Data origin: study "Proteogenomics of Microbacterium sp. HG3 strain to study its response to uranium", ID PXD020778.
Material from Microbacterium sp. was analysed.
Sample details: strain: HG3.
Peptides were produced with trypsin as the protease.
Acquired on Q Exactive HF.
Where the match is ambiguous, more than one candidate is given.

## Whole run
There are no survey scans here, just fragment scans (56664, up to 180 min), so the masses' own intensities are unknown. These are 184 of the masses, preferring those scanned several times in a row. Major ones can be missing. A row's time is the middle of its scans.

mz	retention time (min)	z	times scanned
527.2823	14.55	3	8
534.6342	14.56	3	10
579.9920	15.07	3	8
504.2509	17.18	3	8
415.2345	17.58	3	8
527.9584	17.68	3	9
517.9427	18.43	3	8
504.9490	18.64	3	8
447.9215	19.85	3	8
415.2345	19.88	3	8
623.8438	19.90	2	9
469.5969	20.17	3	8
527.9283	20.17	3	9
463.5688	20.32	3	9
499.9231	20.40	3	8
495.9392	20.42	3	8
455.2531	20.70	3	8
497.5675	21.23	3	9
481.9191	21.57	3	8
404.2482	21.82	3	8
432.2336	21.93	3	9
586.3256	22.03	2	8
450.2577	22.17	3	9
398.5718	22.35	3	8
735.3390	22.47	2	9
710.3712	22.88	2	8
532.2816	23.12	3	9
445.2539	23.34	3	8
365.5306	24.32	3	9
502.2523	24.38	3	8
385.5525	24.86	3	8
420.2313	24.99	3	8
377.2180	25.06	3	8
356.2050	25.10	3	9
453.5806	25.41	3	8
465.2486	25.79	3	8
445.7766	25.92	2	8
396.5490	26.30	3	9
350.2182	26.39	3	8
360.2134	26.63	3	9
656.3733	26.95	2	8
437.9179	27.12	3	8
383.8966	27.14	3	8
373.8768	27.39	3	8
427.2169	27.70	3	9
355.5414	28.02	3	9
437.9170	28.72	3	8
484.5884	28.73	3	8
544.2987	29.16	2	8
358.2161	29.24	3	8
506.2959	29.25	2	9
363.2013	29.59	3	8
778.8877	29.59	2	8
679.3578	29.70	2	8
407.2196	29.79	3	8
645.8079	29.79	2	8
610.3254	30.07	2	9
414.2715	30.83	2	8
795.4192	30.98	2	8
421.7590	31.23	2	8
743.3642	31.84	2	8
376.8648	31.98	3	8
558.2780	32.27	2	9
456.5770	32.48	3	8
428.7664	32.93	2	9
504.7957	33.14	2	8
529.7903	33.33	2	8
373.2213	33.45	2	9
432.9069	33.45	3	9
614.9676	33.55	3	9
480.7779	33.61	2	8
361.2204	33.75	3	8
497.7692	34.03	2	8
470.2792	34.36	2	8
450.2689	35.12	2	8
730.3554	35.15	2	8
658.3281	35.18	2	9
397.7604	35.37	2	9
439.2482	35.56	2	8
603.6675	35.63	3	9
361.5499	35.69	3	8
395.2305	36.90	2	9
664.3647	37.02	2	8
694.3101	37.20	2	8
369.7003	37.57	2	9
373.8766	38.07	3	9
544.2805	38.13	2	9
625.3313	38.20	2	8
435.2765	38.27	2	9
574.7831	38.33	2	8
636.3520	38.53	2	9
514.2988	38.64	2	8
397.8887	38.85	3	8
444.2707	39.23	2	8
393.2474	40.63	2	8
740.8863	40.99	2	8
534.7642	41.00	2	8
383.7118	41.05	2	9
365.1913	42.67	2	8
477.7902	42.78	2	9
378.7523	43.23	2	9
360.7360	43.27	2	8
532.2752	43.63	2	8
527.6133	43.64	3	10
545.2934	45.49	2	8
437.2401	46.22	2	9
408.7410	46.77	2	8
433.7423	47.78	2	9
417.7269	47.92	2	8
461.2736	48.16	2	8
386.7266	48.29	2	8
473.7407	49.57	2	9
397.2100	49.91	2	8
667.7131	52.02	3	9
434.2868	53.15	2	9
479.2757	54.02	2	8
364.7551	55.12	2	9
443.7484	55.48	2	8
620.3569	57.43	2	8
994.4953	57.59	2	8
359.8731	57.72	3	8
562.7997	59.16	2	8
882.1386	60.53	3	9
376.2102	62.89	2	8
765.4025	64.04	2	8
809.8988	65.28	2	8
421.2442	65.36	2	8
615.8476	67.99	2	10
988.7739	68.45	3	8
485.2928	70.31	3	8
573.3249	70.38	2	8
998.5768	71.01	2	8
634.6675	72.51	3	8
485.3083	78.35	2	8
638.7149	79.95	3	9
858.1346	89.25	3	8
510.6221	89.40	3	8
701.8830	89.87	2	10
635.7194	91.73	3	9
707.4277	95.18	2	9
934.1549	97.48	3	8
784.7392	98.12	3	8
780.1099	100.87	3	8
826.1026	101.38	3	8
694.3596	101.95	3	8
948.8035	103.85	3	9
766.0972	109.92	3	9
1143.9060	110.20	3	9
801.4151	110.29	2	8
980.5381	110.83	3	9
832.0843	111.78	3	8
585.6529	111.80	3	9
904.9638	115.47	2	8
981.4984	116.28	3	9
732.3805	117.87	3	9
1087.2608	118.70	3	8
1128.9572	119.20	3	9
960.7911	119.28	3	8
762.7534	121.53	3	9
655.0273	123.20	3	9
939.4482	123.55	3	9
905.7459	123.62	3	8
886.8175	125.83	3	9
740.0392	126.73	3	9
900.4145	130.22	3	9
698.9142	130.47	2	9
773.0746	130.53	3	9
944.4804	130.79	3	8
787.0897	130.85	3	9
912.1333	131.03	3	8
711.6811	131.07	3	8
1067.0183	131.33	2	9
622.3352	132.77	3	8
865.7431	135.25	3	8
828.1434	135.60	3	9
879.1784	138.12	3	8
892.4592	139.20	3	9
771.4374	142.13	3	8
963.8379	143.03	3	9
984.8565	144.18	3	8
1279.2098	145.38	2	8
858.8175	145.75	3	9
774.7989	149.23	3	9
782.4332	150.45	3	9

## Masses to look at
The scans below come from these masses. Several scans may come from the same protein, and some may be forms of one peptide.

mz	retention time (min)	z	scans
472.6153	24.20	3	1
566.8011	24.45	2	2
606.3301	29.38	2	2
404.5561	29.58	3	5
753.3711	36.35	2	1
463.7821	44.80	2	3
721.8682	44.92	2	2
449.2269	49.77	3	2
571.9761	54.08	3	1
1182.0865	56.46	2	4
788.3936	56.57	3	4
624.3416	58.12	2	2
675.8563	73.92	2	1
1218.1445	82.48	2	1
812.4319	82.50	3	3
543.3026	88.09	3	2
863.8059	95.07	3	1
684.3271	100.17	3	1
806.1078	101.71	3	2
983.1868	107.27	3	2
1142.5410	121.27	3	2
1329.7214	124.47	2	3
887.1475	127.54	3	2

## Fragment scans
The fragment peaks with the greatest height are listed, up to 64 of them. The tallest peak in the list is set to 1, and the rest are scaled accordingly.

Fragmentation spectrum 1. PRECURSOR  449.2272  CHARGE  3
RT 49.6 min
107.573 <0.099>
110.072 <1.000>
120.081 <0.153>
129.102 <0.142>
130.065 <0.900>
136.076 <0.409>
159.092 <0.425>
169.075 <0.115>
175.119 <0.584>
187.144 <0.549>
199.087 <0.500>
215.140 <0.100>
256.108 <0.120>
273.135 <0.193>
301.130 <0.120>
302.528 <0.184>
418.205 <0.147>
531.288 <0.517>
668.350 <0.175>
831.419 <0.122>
Putative peptide: NWTLYHLQDR
Reliability: 0.99
Matched peaks: 175.12 = y1 +R; 418.21 = y3 +QD; 531.29 = y4 +L; 668.35 = y5 +H; 831.42 = y6 +Y; 301.13 = b2 +NW; 273.14 = a2; 187.14 = int TL-CO; 215.14 = int TL; 110.07 = imm(H); 136.08 = imm(Y); 159.09 = imm(W)

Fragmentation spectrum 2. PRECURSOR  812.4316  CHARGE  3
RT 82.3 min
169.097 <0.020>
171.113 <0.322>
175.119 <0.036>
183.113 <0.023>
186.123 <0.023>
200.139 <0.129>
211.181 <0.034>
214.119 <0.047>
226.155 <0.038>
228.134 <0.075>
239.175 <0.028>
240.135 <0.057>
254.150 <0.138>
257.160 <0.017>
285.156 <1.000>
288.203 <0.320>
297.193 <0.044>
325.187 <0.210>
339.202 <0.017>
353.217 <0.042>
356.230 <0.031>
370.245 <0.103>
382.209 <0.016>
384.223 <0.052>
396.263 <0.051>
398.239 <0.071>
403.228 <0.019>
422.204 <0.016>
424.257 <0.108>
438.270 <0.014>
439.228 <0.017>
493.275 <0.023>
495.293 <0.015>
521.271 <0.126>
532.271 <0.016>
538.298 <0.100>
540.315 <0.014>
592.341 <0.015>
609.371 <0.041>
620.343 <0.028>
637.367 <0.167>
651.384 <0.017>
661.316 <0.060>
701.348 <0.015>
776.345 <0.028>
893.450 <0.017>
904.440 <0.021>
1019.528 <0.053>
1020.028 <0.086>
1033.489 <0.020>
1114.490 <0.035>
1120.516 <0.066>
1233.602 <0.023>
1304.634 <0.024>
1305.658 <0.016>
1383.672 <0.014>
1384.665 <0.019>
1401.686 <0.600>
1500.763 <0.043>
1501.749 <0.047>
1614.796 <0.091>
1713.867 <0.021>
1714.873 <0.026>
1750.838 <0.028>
Putative peptide: GINLPGVAVNVPALSEKDEEDLR
Reliability: 0.99
Matched peaks: 175.12 = y1 +R; 288.20 = y2 +L; 403.23 = y3 +D; 532.27 = y4 +E; 661.32 = y5 +E; 776.35 = y6 +D; 904.44 = y7 +K; 1033.49 = y8 +E; 1120.52 = y9 +S; 1233.60 = y10 +L; 1304.63 = y11 +A; 1401.69 = y12 +P; 701.35 = y12^2; 1500.76 = y13 +V; 1614.80 = y14 +N; 1713.87 = y15 +V; 1019.53 = y19^2; 171.11 = b2 +GI; 285.16 = b3 +N; 398.24 = b4 +L; 495.29 = b5 +P; 651.38 = b7 +GV; 1383.67 = y12-H2O; 1384.67 = y12-NH3; 257.16 = a3; 370.25 = a4; 169.10 = int PA; 186.12 = int VN-CO; 200.14 = int IN-CO; 214.12 = int VN; 228.13 = int IN; 254.15 = int PGV; 325.19 = int NLP; 382.21 = int NLPG; 384.22 = int VAVN; 424.26 = int PGVAV; 438.27 = int INLP; 538.30 = int PGVAVN; 1020.03 = y19^2 13C; 1714.87 = y15 13C

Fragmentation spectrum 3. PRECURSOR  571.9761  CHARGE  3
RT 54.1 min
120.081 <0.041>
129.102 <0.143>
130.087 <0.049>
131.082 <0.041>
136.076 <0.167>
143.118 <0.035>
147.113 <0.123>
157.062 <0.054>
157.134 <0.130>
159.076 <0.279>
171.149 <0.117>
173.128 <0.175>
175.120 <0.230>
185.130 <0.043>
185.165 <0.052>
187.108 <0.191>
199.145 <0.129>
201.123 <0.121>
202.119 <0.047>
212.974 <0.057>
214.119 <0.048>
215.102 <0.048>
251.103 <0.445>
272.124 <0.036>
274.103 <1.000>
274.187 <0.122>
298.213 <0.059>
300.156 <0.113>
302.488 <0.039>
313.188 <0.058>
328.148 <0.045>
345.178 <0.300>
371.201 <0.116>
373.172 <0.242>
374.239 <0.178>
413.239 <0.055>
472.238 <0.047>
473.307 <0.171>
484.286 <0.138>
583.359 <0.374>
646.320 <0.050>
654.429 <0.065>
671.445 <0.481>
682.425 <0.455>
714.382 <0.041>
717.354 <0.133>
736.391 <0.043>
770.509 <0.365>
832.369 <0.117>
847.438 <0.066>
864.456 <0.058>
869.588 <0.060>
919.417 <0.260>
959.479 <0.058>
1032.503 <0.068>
Putative peptide: RVDIVVLSDANEEVR
Reliability: 0.99
Matched peaks: 175.12 = y1 +R; 274.19 = y2 +V; 202.12 = y3^2 +E; 646.32 = y5 +NE; 717.35 = y6 +A; 832.37 = y7 +D; 919.42 = y8 +S; 1032.50 = y9 +L; 371.20 = b3 +RVD; 484.29 = b4 +I; 583.36 = b5 +V; 682.43 = b6 +V; 654.43 = a6; 274.10 = int SDA

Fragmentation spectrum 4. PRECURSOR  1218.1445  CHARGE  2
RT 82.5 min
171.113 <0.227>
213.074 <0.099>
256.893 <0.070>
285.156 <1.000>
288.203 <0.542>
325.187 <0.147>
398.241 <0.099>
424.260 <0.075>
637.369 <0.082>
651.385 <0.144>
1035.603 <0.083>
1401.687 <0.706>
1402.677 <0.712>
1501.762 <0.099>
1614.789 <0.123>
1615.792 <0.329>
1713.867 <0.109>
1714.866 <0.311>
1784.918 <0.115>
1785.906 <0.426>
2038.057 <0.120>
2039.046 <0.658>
Same neutral mass as scan 2, at another charge and at about the same time. Recurring here: scan 2's b2, b3, b4, b7, y2, y12, y14 and y15.
Putative peptide: GINLPGVAVNVPALSEKDEEDLR
Reliability: 0.90
Matched peaks: 288.20 = y2 +LR; 1401.69 = y12; 1614.79 = y14 +NV; 1713.87 = y15 +V; 1784.92 = y16 +A; 2038.06 = y19 +PGV; 171.11 = b2 +GI; 285.16 = b3 +N; 398.24 = b4 +L; 651.39 = b7 +PGV; 325.19 = int NLP

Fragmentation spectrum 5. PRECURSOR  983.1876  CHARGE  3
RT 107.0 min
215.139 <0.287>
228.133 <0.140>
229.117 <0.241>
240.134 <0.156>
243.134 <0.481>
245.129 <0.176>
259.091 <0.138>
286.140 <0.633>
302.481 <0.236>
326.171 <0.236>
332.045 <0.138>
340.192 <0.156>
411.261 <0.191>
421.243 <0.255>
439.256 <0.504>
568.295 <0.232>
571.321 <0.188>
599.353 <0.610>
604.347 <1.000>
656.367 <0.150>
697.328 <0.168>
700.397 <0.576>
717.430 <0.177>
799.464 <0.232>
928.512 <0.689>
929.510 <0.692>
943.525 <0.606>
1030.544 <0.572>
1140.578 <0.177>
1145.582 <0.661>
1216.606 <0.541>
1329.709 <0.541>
Putative peptide: VADKIEAGM(ox)VYVNLVLADSPELPFGGVK
Reliability: 0.90
Matched peaks: 604.35 = y6; 717.43 = y7 +L; 943.53 = y9 +PE; 1145.58 = y11 +DS; 1329.71 = y13 +LA; 286.14 = b3 +VAD; 656.37 = b6 +KIE; 700.40 = y7-NH3; 215.14 = int IE-CO; 228.13 = int NL; 243.13 = int IE; 245.13 = int PF

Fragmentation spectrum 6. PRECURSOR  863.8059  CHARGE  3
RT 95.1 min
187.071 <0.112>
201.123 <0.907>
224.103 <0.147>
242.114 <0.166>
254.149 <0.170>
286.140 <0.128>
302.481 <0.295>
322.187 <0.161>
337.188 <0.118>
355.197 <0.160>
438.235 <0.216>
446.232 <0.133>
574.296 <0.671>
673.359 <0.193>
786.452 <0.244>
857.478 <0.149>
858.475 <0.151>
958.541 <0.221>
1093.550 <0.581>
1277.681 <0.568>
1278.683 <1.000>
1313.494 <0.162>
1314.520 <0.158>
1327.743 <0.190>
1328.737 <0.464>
Putative peptide: AEILHSVDLDLAPGSLTAIVGANGAGK
Reliability: 0.90
Matched peaks: 446.23 = y5; 574.30 = y7 +GA; 673.36 = y8 +V; 337.19 = y8^2; 786.45 = y9 +I; 857.48 = y10 +A; 958.54 = y11 +T; 1093.55 = b10; 1277.68 = b12 +LA; 224.10 = int PGS-H2O; 242.11 = int PGS; 355.20 = int PGSL; 858.48 = y10 13C

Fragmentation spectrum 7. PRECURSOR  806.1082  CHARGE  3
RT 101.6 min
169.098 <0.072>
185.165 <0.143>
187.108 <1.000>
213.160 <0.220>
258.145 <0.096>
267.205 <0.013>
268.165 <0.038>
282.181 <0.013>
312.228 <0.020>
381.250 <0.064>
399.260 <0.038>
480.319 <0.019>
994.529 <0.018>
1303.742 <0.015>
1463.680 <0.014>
Putative peptide: LVVSVNDAEAKELHDVLGAVVAPA
Reliability: 0.60
Matched peaks: 187.11 = y2 +PA; 258.15 = y3 +A; 213.16 = b2 +LV; 312.23 = b3 +V; 399.26 = b4 +S; 169.10 = y2-H2O; 381.25 = b4-H2O; 480.32 = b5-H2O; 185.17 = a2; 268.17 = int VAP

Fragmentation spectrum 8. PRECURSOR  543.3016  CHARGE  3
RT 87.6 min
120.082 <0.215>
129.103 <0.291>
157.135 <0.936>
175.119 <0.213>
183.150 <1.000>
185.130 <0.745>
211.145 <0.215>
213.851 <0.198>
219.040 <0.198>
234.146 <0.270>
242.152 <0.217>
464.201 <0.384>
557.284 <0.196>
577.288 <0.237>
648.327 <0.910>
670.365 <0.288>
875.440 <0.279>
Putative peptide: LALAEQIGAIAIDDSK
Reliability: 0.90
Matched peaks: 234.15 = y2 +SK; 464.20 = y4 +DD; 577.29 = y5 +I; 648.33 = y6 +A; 185.13 = b2 +LA; 129.10 = y1-H2O; 157.14 = a2; 242.15 = int QI

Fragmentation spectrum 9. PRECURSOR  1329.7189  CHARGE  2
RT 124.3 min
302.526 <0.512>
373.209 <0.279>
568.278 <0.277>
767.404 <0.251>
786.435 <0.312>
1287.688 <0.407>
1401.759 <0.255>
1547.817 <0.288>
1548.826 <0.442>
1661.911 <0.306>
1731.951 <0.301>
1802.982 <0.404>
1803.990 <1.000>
Putative peptide: SALQNAASIAALFLTTEAVVADKPEK
Reliability: 0.60
Matched peaks: 373.21 = y3 +PEK; 786.44 = y7; 1287.69 = y12; 1547.82 = y14 +FL; 1731.95 = y16 +AL; 1802.98 = y17 +A; 568.28 = b6-NH3; 1548.83 = y14 13C

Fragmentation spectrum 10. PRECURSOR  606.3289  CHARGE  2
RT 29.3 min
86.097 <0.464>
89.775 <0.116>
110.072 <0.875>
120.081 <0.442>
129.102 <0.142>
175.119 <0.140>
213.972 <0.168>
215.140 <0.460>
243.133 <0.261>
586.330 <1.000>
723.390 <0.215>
Putative peptide: ELFVHPNTVR
Reliability: 0.90
Matched peaks: 175.12 = y1 +R; 586.33 = y5; 243.13 = b2 +EL; 723.39 = b6; 215.14 = a2; 86.10 = imm(L/I); 110.07 = imm(H); 120.08 = imm(F)

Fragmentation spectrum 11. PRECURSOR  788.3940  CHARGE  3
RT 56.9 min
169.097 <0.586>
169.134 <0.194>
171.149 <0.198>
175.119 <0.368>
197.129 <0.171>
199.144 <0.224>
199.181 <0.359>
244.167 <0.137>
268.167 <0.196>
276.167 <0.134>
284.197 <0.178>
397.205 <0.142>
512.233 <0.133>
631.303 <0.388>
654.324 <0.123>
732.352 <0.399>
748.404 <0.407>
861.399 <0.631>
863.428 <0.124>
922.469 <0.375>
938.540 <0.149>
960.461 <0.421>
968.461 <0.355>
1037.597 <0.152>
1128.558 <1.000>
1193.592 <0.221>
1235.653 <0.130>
Putative peptide: VVEEPVADEPVAPAVETPEETR
Reliability: 0.90
Matched peaks: 175.12 = y1 +R; 276.17 = y2 +T; 631.30 = y5 +PEE; 732.35 = y6 +T; 861.40 = y7 +E; 960.46 = y8 +V; 1128.56 = y10 +PA; 199.14 = b2 +VV; 968.46 = b9; 171.15 = a2; 169.10 = int AP; 169.13 = int PV-CO; 197.13 = int PV; 268.17 = int PVA; 397.21 = int EPVA; 512.23 = int PVADE

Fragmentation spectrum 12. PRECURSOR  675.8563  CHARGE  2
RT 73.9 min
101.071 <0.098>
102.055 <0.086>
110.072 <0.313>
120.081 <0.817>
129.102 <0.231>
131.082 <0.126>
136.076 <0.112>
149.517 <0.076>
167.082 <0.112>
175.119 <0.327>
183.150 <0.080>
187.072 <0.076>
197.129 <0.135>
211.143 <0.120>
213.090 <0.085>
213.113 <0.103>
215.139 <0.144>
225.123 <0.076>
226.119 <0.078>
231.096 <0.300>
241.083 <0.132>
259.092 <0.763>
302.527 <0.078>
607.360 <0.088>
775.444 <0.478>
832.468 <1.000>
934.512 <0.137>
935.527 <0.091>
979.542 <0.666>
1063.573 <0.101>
Putative peptide: EELFGPAAVVYR
Reliability: 0.99
Matched peaks: 175.12 = y1 +R; 607.36 = y5; 775.44 = y7 +PA; 832.47 = y8 +G; 979.54 = y9 +F; 259.09 = b2 +EE; 241.08 = b2-H2O; 102.06 = a1; 231.10 = a2; 226.12 = int GPA; 120.08 = imm(F); 136.08 = imm(Y)

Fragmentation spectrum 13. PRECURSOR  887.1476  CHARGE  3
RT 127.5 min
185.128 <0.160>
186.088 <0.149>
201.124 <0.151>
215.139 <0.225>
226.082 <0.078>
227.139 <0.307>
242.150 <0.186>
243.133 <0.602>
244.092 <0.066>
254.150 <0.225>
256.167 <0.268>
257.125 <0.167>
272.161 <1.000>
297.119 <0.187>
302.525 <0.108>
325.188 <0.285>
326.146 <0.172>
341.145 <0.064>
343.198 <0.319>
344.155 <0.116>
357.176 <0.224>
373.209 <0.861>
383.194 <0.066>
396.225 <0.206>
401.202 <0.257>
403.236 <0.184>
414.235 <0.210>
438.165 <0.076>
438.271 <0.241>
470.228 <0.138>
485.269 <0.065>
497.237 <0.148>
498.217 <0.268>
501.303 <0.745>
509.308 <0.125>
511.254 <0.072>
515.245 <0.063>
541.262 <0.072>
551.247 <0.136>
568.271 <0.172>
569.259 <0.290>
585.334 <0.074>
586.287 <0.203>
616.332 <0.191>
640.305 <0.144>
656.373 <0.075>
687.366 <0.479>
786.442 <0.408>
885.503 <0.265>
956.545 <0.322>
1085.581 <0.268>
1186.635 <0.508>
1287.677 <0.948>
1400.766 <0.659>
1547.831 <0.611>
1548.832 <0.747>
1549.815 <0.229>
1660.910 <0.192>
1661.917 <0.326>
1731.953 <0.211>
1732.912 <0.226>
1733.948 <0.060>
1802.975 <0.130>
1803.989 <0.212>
Putative peptide: SALQ(deam)NAASIAALFLTTEAVVADKPEK
Reliability: 0.98
Matched peaks: 373.21 = y3 +PEK; 501.30 = y4 +K; 616.33 = y5 +D; 687.37 = y6 +A; 786.44 = y7 +V; 885.50 = y8 +V; 956.55 = y9 +A; 1085.58 = y10 +E; 1186.64 = y11 +T; 1287.68 = y12 +T; 1400.77 = y13 +L; 1547.83 = y14 +F; 1660.91 = y15 +L; 1731.95 = y16 +A; 1802.98 = y17 +A; 272.16 = b3 +SAL; 401.20 = b4 +Q(deam); 515.25 = b5 +N; 586.29 = b6 +A; 242.15 = y4-H2O^2; 254.15 = b3-H2O; 383.19 = b4-H2O; 497.24 = b5-H2O; 498.22 = b5-NH3; 568.27 = b6-H2O; 569.26 = b6-NH3; 185.13 = int AL; 186.09 = int NA; 201.12 = int SI; 215.14 = int LT; 243.13 = int LQ(deam); 244.09 = int Q(deam)N; 256.17 = int IAA; 257.13 = int NAA; 343.20 = int AASI; 344.16 = int NAAS; 357.18 = int LQ(deam)N; 403.24 = int AALF; 414.24 = int VADK; 470.23 = int DKPE; 1548.83 = y14 13C; 1661.92 = y15 13C; 1803.99 = y17 13C

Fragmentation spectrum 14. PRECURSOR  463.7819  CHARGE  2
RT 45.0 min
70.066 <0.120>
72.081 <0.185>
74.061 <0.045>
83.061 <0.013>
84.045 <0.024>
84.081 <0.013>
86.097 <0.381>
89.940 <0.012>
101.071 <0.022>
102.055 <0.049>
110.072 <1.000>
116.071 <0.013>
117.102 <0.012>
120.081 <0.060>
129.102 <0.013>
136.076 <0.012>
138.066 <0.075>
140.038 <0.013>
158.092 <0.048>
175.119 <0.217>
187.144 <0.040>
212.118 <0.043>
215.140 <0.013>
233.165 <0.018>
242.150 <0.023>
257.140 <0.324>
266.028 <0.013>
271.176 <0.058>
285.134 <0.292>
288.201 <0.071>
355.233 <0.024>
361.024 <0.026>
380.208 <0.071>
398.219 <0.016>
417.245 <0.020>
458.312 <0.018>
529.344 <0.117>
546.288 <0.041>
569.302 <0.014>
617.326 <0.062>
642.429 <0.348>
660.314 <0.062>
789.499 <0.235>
Putative peptide: HFIAGLLR
Reliability: 0.99
Matched peaks: 175.12 = y1 +R; 288.20 = y2 +L; 458.31 = y4 +GL; 529.34 = y5 +A; 642.43 = y6 +I; 789.50 = y7 +F; 285.13 = b2 +HF; 398.22 = b3 +I; 158.09 = y1-NH3; 271.18 = y2-NH3; 380.21 = b3-H2O; 257.14 = a2; 242.15 = int IAG; 355.23 = int IAGL; 86.10 = imm(L/I); 110.07 = imm(H); 120.08 = imm(F)

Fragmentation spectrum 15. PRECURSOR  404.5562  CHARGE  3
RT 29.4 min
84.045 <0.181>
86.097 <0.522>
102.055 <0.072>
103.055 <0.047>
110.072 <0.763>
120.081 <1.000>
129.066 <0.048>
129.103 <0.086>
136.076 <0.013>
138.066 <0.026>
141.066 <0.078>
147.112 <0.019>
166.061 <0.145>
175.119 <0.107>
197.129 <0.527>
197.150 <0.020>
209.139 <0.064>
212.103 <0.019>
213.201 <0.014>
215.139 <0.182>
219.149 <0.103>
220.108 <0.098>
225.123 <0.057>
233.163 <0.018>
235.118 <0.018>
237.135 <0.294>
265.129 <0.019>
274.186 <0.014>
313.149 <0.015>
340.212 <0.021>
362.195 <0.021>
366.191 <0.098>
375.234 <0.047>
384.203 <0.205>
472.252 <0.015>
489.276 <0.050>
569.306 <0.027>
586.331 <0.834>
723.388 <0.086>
Same neutral mass as scan 10, in a different charge state and at about the same time. The peaks in common include that scan's b6, y1 and y5.
Putative peptide: ELFVHPNTVR
Reliability: 0.99
Matched peaks: 175.12 = y1 +R; 274.19 = y2 +V; 375.23 = y3 +T; 586.33 = y5 +PN; 489.28 = b4; 723.39 = b6 +HP; 362.20 = b6^2; 472.25 = y4-NH3; 569.31 = y5-NH3; 225.12 = b2-H2O; 102.06 = a1; 215.14 = a2; 209.14 = int VH-CO; 212.10 = int PN; 235.12 = int HP; 237.14 = int VH; 313.15 = int PNT; 384.20 = int FVH; 84.05 = imm(E-H2O); 86.10 = imm(L/I); 110.07 = imm(H); 120.08 = imm(F)

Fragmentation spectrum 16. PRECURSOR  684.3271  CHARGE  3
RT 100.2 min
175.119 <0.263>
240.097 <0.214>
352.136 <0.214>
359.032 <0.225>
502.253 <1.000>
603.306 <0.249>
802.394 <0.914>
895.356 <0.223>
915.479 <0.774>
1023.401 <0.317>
Putative peptide: M(ox)GFAEDVEQILAQTPEEK
Reliability: 0.90
Matched peaks: 502.25 = y4; 603.31 = y5 +T; 802.39 = y7 +AQ; 915.48 = y8 +L; 352.14 = b3 +M(ox)GF; 895.36 = b8; 1023.40 = b9 +Q

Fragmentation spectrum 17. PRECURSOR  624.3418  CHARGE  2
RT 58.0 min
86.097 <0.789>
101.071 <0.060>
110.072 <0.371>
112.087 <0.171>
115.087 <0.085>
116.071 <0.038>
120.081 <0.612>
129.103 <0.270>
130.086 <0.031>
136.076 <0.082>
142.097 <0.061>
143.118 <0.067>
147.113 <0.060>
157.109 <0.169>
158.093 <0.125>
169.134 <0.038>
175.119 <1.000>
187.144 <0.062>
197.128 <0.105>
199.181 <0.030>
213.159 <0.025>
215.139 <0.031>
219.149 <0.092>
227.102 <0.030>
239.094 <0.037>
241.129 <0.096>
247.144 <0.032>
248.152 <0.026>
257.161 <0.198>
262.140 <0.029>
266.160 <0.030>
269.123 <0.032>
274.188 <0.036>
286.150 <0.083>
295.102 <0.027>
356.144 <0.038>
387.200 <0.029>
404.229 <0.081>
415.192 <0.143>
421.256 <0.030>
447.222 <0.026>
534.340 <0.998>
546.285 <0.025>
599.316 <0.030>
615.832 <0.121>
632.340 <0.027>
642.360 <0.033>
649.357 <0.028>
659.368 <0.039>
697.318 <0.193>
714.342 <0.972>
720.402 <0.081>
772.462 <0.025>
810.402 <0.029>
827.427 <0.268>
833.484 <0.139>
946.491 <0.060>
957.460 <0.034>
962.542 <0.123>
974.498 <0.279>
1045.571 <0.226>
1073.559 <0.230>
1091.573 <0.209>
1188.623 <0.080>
Putative peptide: REELADIFVR
Reliability: 0.99
Matched peaks: 175.12 = y1 +R; 274.19 = y2 +V; 421.26 = y3 +F; 534.34 = y4 +I; 649.36 = y5 +D; 720.40 = y6 +A; 833.48 = y7 +L; 962.54 = y8 +E; 1091.57 = y9 +E; 546.29 = y9^2; 286.15 = b2 +RE; 415.19 = b3 +E; 599.32 = b5 +LA; 714.34 = b6 +D; 827.43 = b7 +I; 974.50 = b8 +F; 1073.56 = b9 +V; 157.11 = y1-H2O; 158.09 = y1-NH3; 257.16 = y2-NH3; 404.23 = y3-NH3; 632.34 = y5-NH3; 269.12 = b2-NH3; 697.32 = b6-NH3; 810.40 = b7-NH3; 957.46 = b8-NH3; 387.20 = a3; 1045.57 = a9; 615.83 = parent-NH3^2; 219.15 = int FV-CO; 247.14 = int FV; 447.22 = int ADIF; 86.10 = imm(L/I); 112.09 = imm(R-NH3); 120.08 = imm(F)

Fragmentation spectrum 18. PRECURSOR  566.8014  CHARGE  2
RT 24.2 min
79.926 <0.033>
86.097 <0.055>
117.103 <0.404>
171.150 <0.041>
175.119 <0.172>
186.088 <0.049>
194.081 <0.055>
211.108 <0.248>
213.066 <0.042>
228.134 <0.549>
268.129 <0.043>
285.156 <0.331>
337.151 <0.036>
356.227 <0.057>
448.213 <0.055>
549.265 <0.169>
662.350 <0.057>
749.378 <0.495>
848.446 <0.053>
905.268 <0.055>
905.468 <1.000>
Putative peptide: VQGVSLTGSER
Reliability: 0.99
Matched peaks: 175.12 = y1 +R; 448.21 = y4 +GSE; 549.27 = y5 +T; 662.35 = y6 +L; 749.38 = y7 +S; 848.45 = y8 +V; 905.47 = y9 +G; 228.13 = b2 +VQ; 285.16 = b3 +G; 211.11 = b2-NH3; 268.13 = b3-NH3; 186.09 = int QG; 86.10 = imm(L/I)

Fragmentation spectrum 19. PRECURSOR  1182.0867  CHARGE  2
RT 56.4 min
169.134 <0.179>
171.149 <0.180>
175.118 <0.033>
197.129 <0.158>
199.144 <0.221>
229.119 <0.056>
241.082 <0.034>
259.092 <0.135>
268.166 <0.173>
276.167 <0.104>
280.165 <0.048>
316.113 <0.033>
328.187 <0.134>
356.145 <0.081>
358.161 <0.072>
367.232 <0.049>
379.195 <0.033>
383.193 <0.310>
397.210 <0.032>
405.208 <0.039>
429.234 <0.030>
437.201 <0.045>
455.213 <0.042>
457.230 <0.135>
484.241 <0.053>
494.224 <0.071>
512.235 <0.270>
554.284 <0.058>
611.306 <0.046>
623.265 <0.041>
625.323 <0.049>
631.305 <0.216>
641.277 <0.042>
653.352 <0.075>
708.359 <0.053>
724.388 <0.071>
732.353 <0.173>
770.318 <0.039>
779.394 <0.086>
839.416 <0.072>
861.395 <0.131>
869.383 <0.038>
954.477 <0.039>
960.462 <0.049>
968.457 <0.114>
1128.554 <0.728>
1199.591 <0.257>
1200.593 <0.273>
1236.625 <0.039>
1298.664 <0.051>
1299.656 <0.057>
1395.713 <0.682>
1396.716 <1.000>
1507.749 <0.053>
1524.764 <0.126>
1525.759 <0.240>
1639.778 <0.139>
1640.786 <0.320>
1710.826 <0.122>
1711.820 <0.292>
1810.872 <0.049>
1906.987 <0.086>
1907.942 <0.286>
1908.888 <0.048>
The same neutral mass as scan 11, at another charge. Shared peaks include that scan's b9, y1, y2, y5, y6, y7, y8 and y10.
Putative peptide: VVEEPVADEPVAPAVETPEETR
Reliability: 0.99
Matched peaks: 175.12 = y1 +R; 276.17 = y2 +T; 405.21 = y3 +E; 631.31 = y5 +PE; 732.35 = y6 +T; 861.40 = y7 +E; 960.46 = y8 +V; 1128.55 = y10 +PA; 1199.59 = y11 +A; 1298.66 = y12 +V; 1395.71 = y13 +P; 1524.76 = y14 +E; 1639.78 = y15 +D; 1710.83 = y16 +A; 199.14 = b2 +VV; 328.19 = b3 +E; 457.23 = b4 +E; 554.28 = b5 +P; 653.35 = b6 +V; 724.39 = b7 +A; 839.42 = b8 +D; 968.46 = b9 +E; 171.15 = a2; 429.23 = a4; 169.13 = int PV-CO; 197.13 = int PV; 229.12 = int VE; 241.08 = int EE-H2O; 259.09 = int EE; 268.17 = int PVA; 316.11 = int ADE; 356.15 = int EEP; 358.16 = int VEE; 383.19 = int PVAD; 397.21 = int EPVA; 455.21 = int VEEP; 512.24 = int PVADE; 1200.59 = y11 13C; 1396.72 = y13 13C

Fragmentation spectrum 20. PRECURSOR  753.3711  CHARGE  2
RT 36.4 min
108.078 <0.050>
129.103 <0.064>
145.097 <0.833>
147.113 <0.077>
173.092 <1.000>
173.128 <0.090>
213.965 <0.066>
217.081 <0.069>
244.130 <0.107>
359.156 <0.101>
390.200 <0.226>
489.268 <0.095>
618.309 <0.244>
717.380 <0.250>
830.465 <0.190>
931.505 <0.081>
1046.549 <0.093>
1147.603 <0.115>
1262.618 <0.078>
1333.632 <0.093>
Putative peptide: TAADTDTLVEVNEK
Reliability: 0.99
Matched peaks: 147.11 = y1 +K; 390.20 = y3 +NE; 489.27 = y4 +V; 618.31 = y5 +E; 717.38 = y6 +V; 830.47 = y7 +L; 931.51 = y8 +T; 1046.55 = y9 +D; 1262.62 = y11 +DT; 1333.63 = y12 +A; 173.09 = b2 +TA; 244.13 = b3 +A; 359.16 = b4 +D; 129.10 = y1-H2O; 145.10 = a2; 217.08 = int DT

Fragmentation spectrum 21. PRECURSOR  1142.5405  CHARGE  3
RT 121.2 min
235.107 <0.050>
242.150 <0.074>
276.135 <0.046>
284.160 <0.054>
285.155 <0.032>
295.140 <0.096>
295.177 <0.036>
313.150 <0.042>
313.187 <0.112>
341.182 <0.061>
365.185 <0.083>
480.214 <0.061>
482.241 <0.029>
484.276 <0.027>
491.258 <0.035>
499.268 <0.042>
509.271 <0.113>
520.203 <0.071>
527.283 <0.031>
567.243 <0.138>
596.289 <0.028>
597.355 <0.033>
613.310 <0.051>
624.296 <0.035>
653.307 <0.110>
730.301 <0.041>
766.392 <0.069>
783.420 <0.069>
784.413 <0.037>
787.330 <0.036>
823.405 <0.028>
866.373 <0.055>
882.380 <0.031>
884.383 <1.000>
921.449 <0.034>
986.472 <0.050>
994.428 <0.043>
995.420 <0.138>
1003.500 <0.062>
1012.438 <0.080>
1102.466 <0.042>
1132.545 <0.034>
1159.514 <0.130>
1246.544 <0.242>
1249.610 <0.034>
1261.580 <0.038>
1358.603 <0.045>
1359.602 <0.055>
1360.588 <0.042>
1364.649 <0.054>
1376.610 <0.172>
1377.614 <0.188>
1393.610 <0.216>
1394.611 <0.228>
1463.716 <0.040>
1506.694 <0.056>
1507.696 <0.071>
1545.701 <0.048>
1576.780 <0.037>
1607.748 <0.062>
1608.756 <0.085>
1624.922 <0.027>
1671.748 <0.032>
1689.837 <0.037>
Putative peptide: no peptide assigned

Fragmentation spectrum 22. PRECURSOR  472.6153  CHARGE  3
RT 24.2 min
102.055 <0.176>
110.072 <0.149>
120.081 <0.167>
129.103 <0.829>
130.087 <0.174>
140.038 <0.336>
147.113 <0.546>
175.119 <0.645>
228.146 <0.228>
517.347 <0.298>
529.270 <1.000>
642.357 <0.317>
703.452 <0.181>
Putative peptide: RISGDIASVTIKR
Reliability: 0.90
Matched peaks: 175.12 = y1 +R; 517.35 = y4 +TIK; 703.45 = y6 +SV; 529.27 = b5; 642.36 = b6 +I

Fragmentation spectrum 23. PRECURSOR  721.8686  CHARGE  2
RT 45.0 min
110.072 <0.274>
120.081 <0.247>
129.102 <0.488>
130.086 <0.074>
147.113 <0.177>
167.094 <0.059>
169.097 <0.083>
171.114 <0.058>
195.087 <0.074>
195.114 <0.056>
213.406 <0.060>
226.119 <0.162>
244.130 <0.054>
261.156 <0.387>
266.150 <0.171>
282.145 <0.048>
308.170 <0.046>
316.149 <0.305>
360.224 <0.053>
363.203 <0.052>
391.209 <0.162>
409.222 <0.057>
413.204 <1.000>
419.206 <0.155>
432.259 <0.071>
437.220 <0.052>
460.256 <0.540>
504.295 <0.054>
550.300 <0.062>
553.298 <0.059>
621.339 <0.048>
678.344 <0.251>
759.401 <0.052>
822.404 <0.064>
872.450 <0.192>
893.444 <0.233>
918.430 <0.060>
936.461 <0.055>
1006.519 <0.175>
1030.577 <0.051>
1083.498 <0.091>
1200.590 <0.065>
Putative peptide: ELGHLAADEFVNK
Reliability: 0.99
Matched peaks: 147.11 = y1 +K; 261.16 = y2 +N; 360.22 = y3 +V; 822.40 = y7; 893.44 = y8 +A; 1006.52 = y9 +L; 1200.59 = y11 +GH; 437.22 = b4; 550.30 = b5 +L; 621.34 = b6 +A; 936.46 = b9 +ADE; 1083.50 = b10 +F; 129.10 = y1-H2O; 130.09 = y1-NH3; 244.13 = y2-NH3; 282.15 = b3-H2O; 419.21 = b4-H2O; 918.43 = b9-H2O; 409.22 = a4; 110.07 = imm(H); 120.08 = imm(F)

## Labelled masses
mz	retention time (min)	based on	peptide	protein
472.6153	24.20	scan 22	RISGDIASVTIKR	Helix-turn-helix domain-containing protein (A0AAJ6ARS0)
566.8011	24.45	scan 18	VQGVSLTGSER	Succinate-semialdehyde dehydrogenase (A0A4Y4B152)
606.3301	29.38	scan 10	ELFVHPNTVR	Helix-turn-helix domain-containing protein (A0AAJ6ARS0)
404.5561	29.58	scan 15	ELFVHPNTVR	Helix-turn-helix domain-containing protein (A0AAJ6ARS0)
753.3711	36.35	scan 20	TAADTDTLVEVNEK	-
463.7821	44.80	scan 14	HFIAGLLR	a variant or close relative of glnA
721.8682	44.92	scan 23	ELGHLAADEFVNK	Succinate-semialdehyde dehydrogenase (A0A4Y4B152)
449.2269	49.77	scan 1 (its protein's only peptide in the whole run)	NWTLYHLQDR	Glutamate decarboxylase (A0AAD3X4B0) (rests on one peptide)
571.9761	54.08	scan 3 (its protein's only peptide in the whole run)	RVDIVVLSDANEEVR	Flagellar motor protein MotB (A0AAJ5VCX3) (rests on one peptide)
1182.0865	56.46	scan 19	VVEEPVADEPVAPAVETPEETR	-
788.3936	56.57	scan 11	VVEEPVADEPVAPAVETPEETR	-
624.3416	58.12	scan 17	REELADIFVR	Succinate-semialdehyde dehydrogenase (A0A4Y4B152)
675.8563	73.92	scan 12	EELFGPAAVVYR	Succinate-semialdehyde dehydrogenase (A0A4Y4B152)
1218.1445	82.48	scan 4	GINLPGVAVNVPALSEKDEEDLR	-
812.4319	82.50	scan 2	GINLPGVAVNVPALSEKDEEDLR	-
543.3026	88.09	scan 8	LALAEQIGAIAIDDSK	-
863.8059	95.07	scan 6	AEILHSVDLDLAPGSLTAIVGANGAGK	-
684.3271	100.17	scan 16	M(ox)GFAEDVEQILAQTPEEK	-
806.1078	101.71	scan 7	LVVSVNDAEAKELHDVLGAVVAPA (uncertain)	-
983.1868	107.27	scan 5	VADKIEAGM(ox)VYVNLVLADSPELPFGGVK	Succinate-semialdehyde dehydrogenase (A0A4Y4B152)
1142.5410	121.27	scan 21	no label	-
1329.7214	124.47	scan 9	SALQNAASIAALFLTTEAVVADKPEK (uncertain)	-
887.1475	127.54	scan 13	SALQ(deam)NAASIAALFLTTEAVVADKPEK	-

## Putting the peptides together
- Scans 5, 12, 17, 18 and 23: 5 peptides of Succinate-semialdehyde dehydrogenase (MLI01_04300, A0A4Y4B152, Microbacterium maritypicum). These scans cover residues 64-73, 202-212, 358-369, 402-429 and 436-448 of its 454 residues.
- Scans 10, 15 and 22: 2 peptides of Helix-turn-helix domain-containing protein (PWF71_07525, A0AAJ6ARS0, Microbacterium maritypicum). These scans cover residues 12-24 and 340-349 of its 398 residues.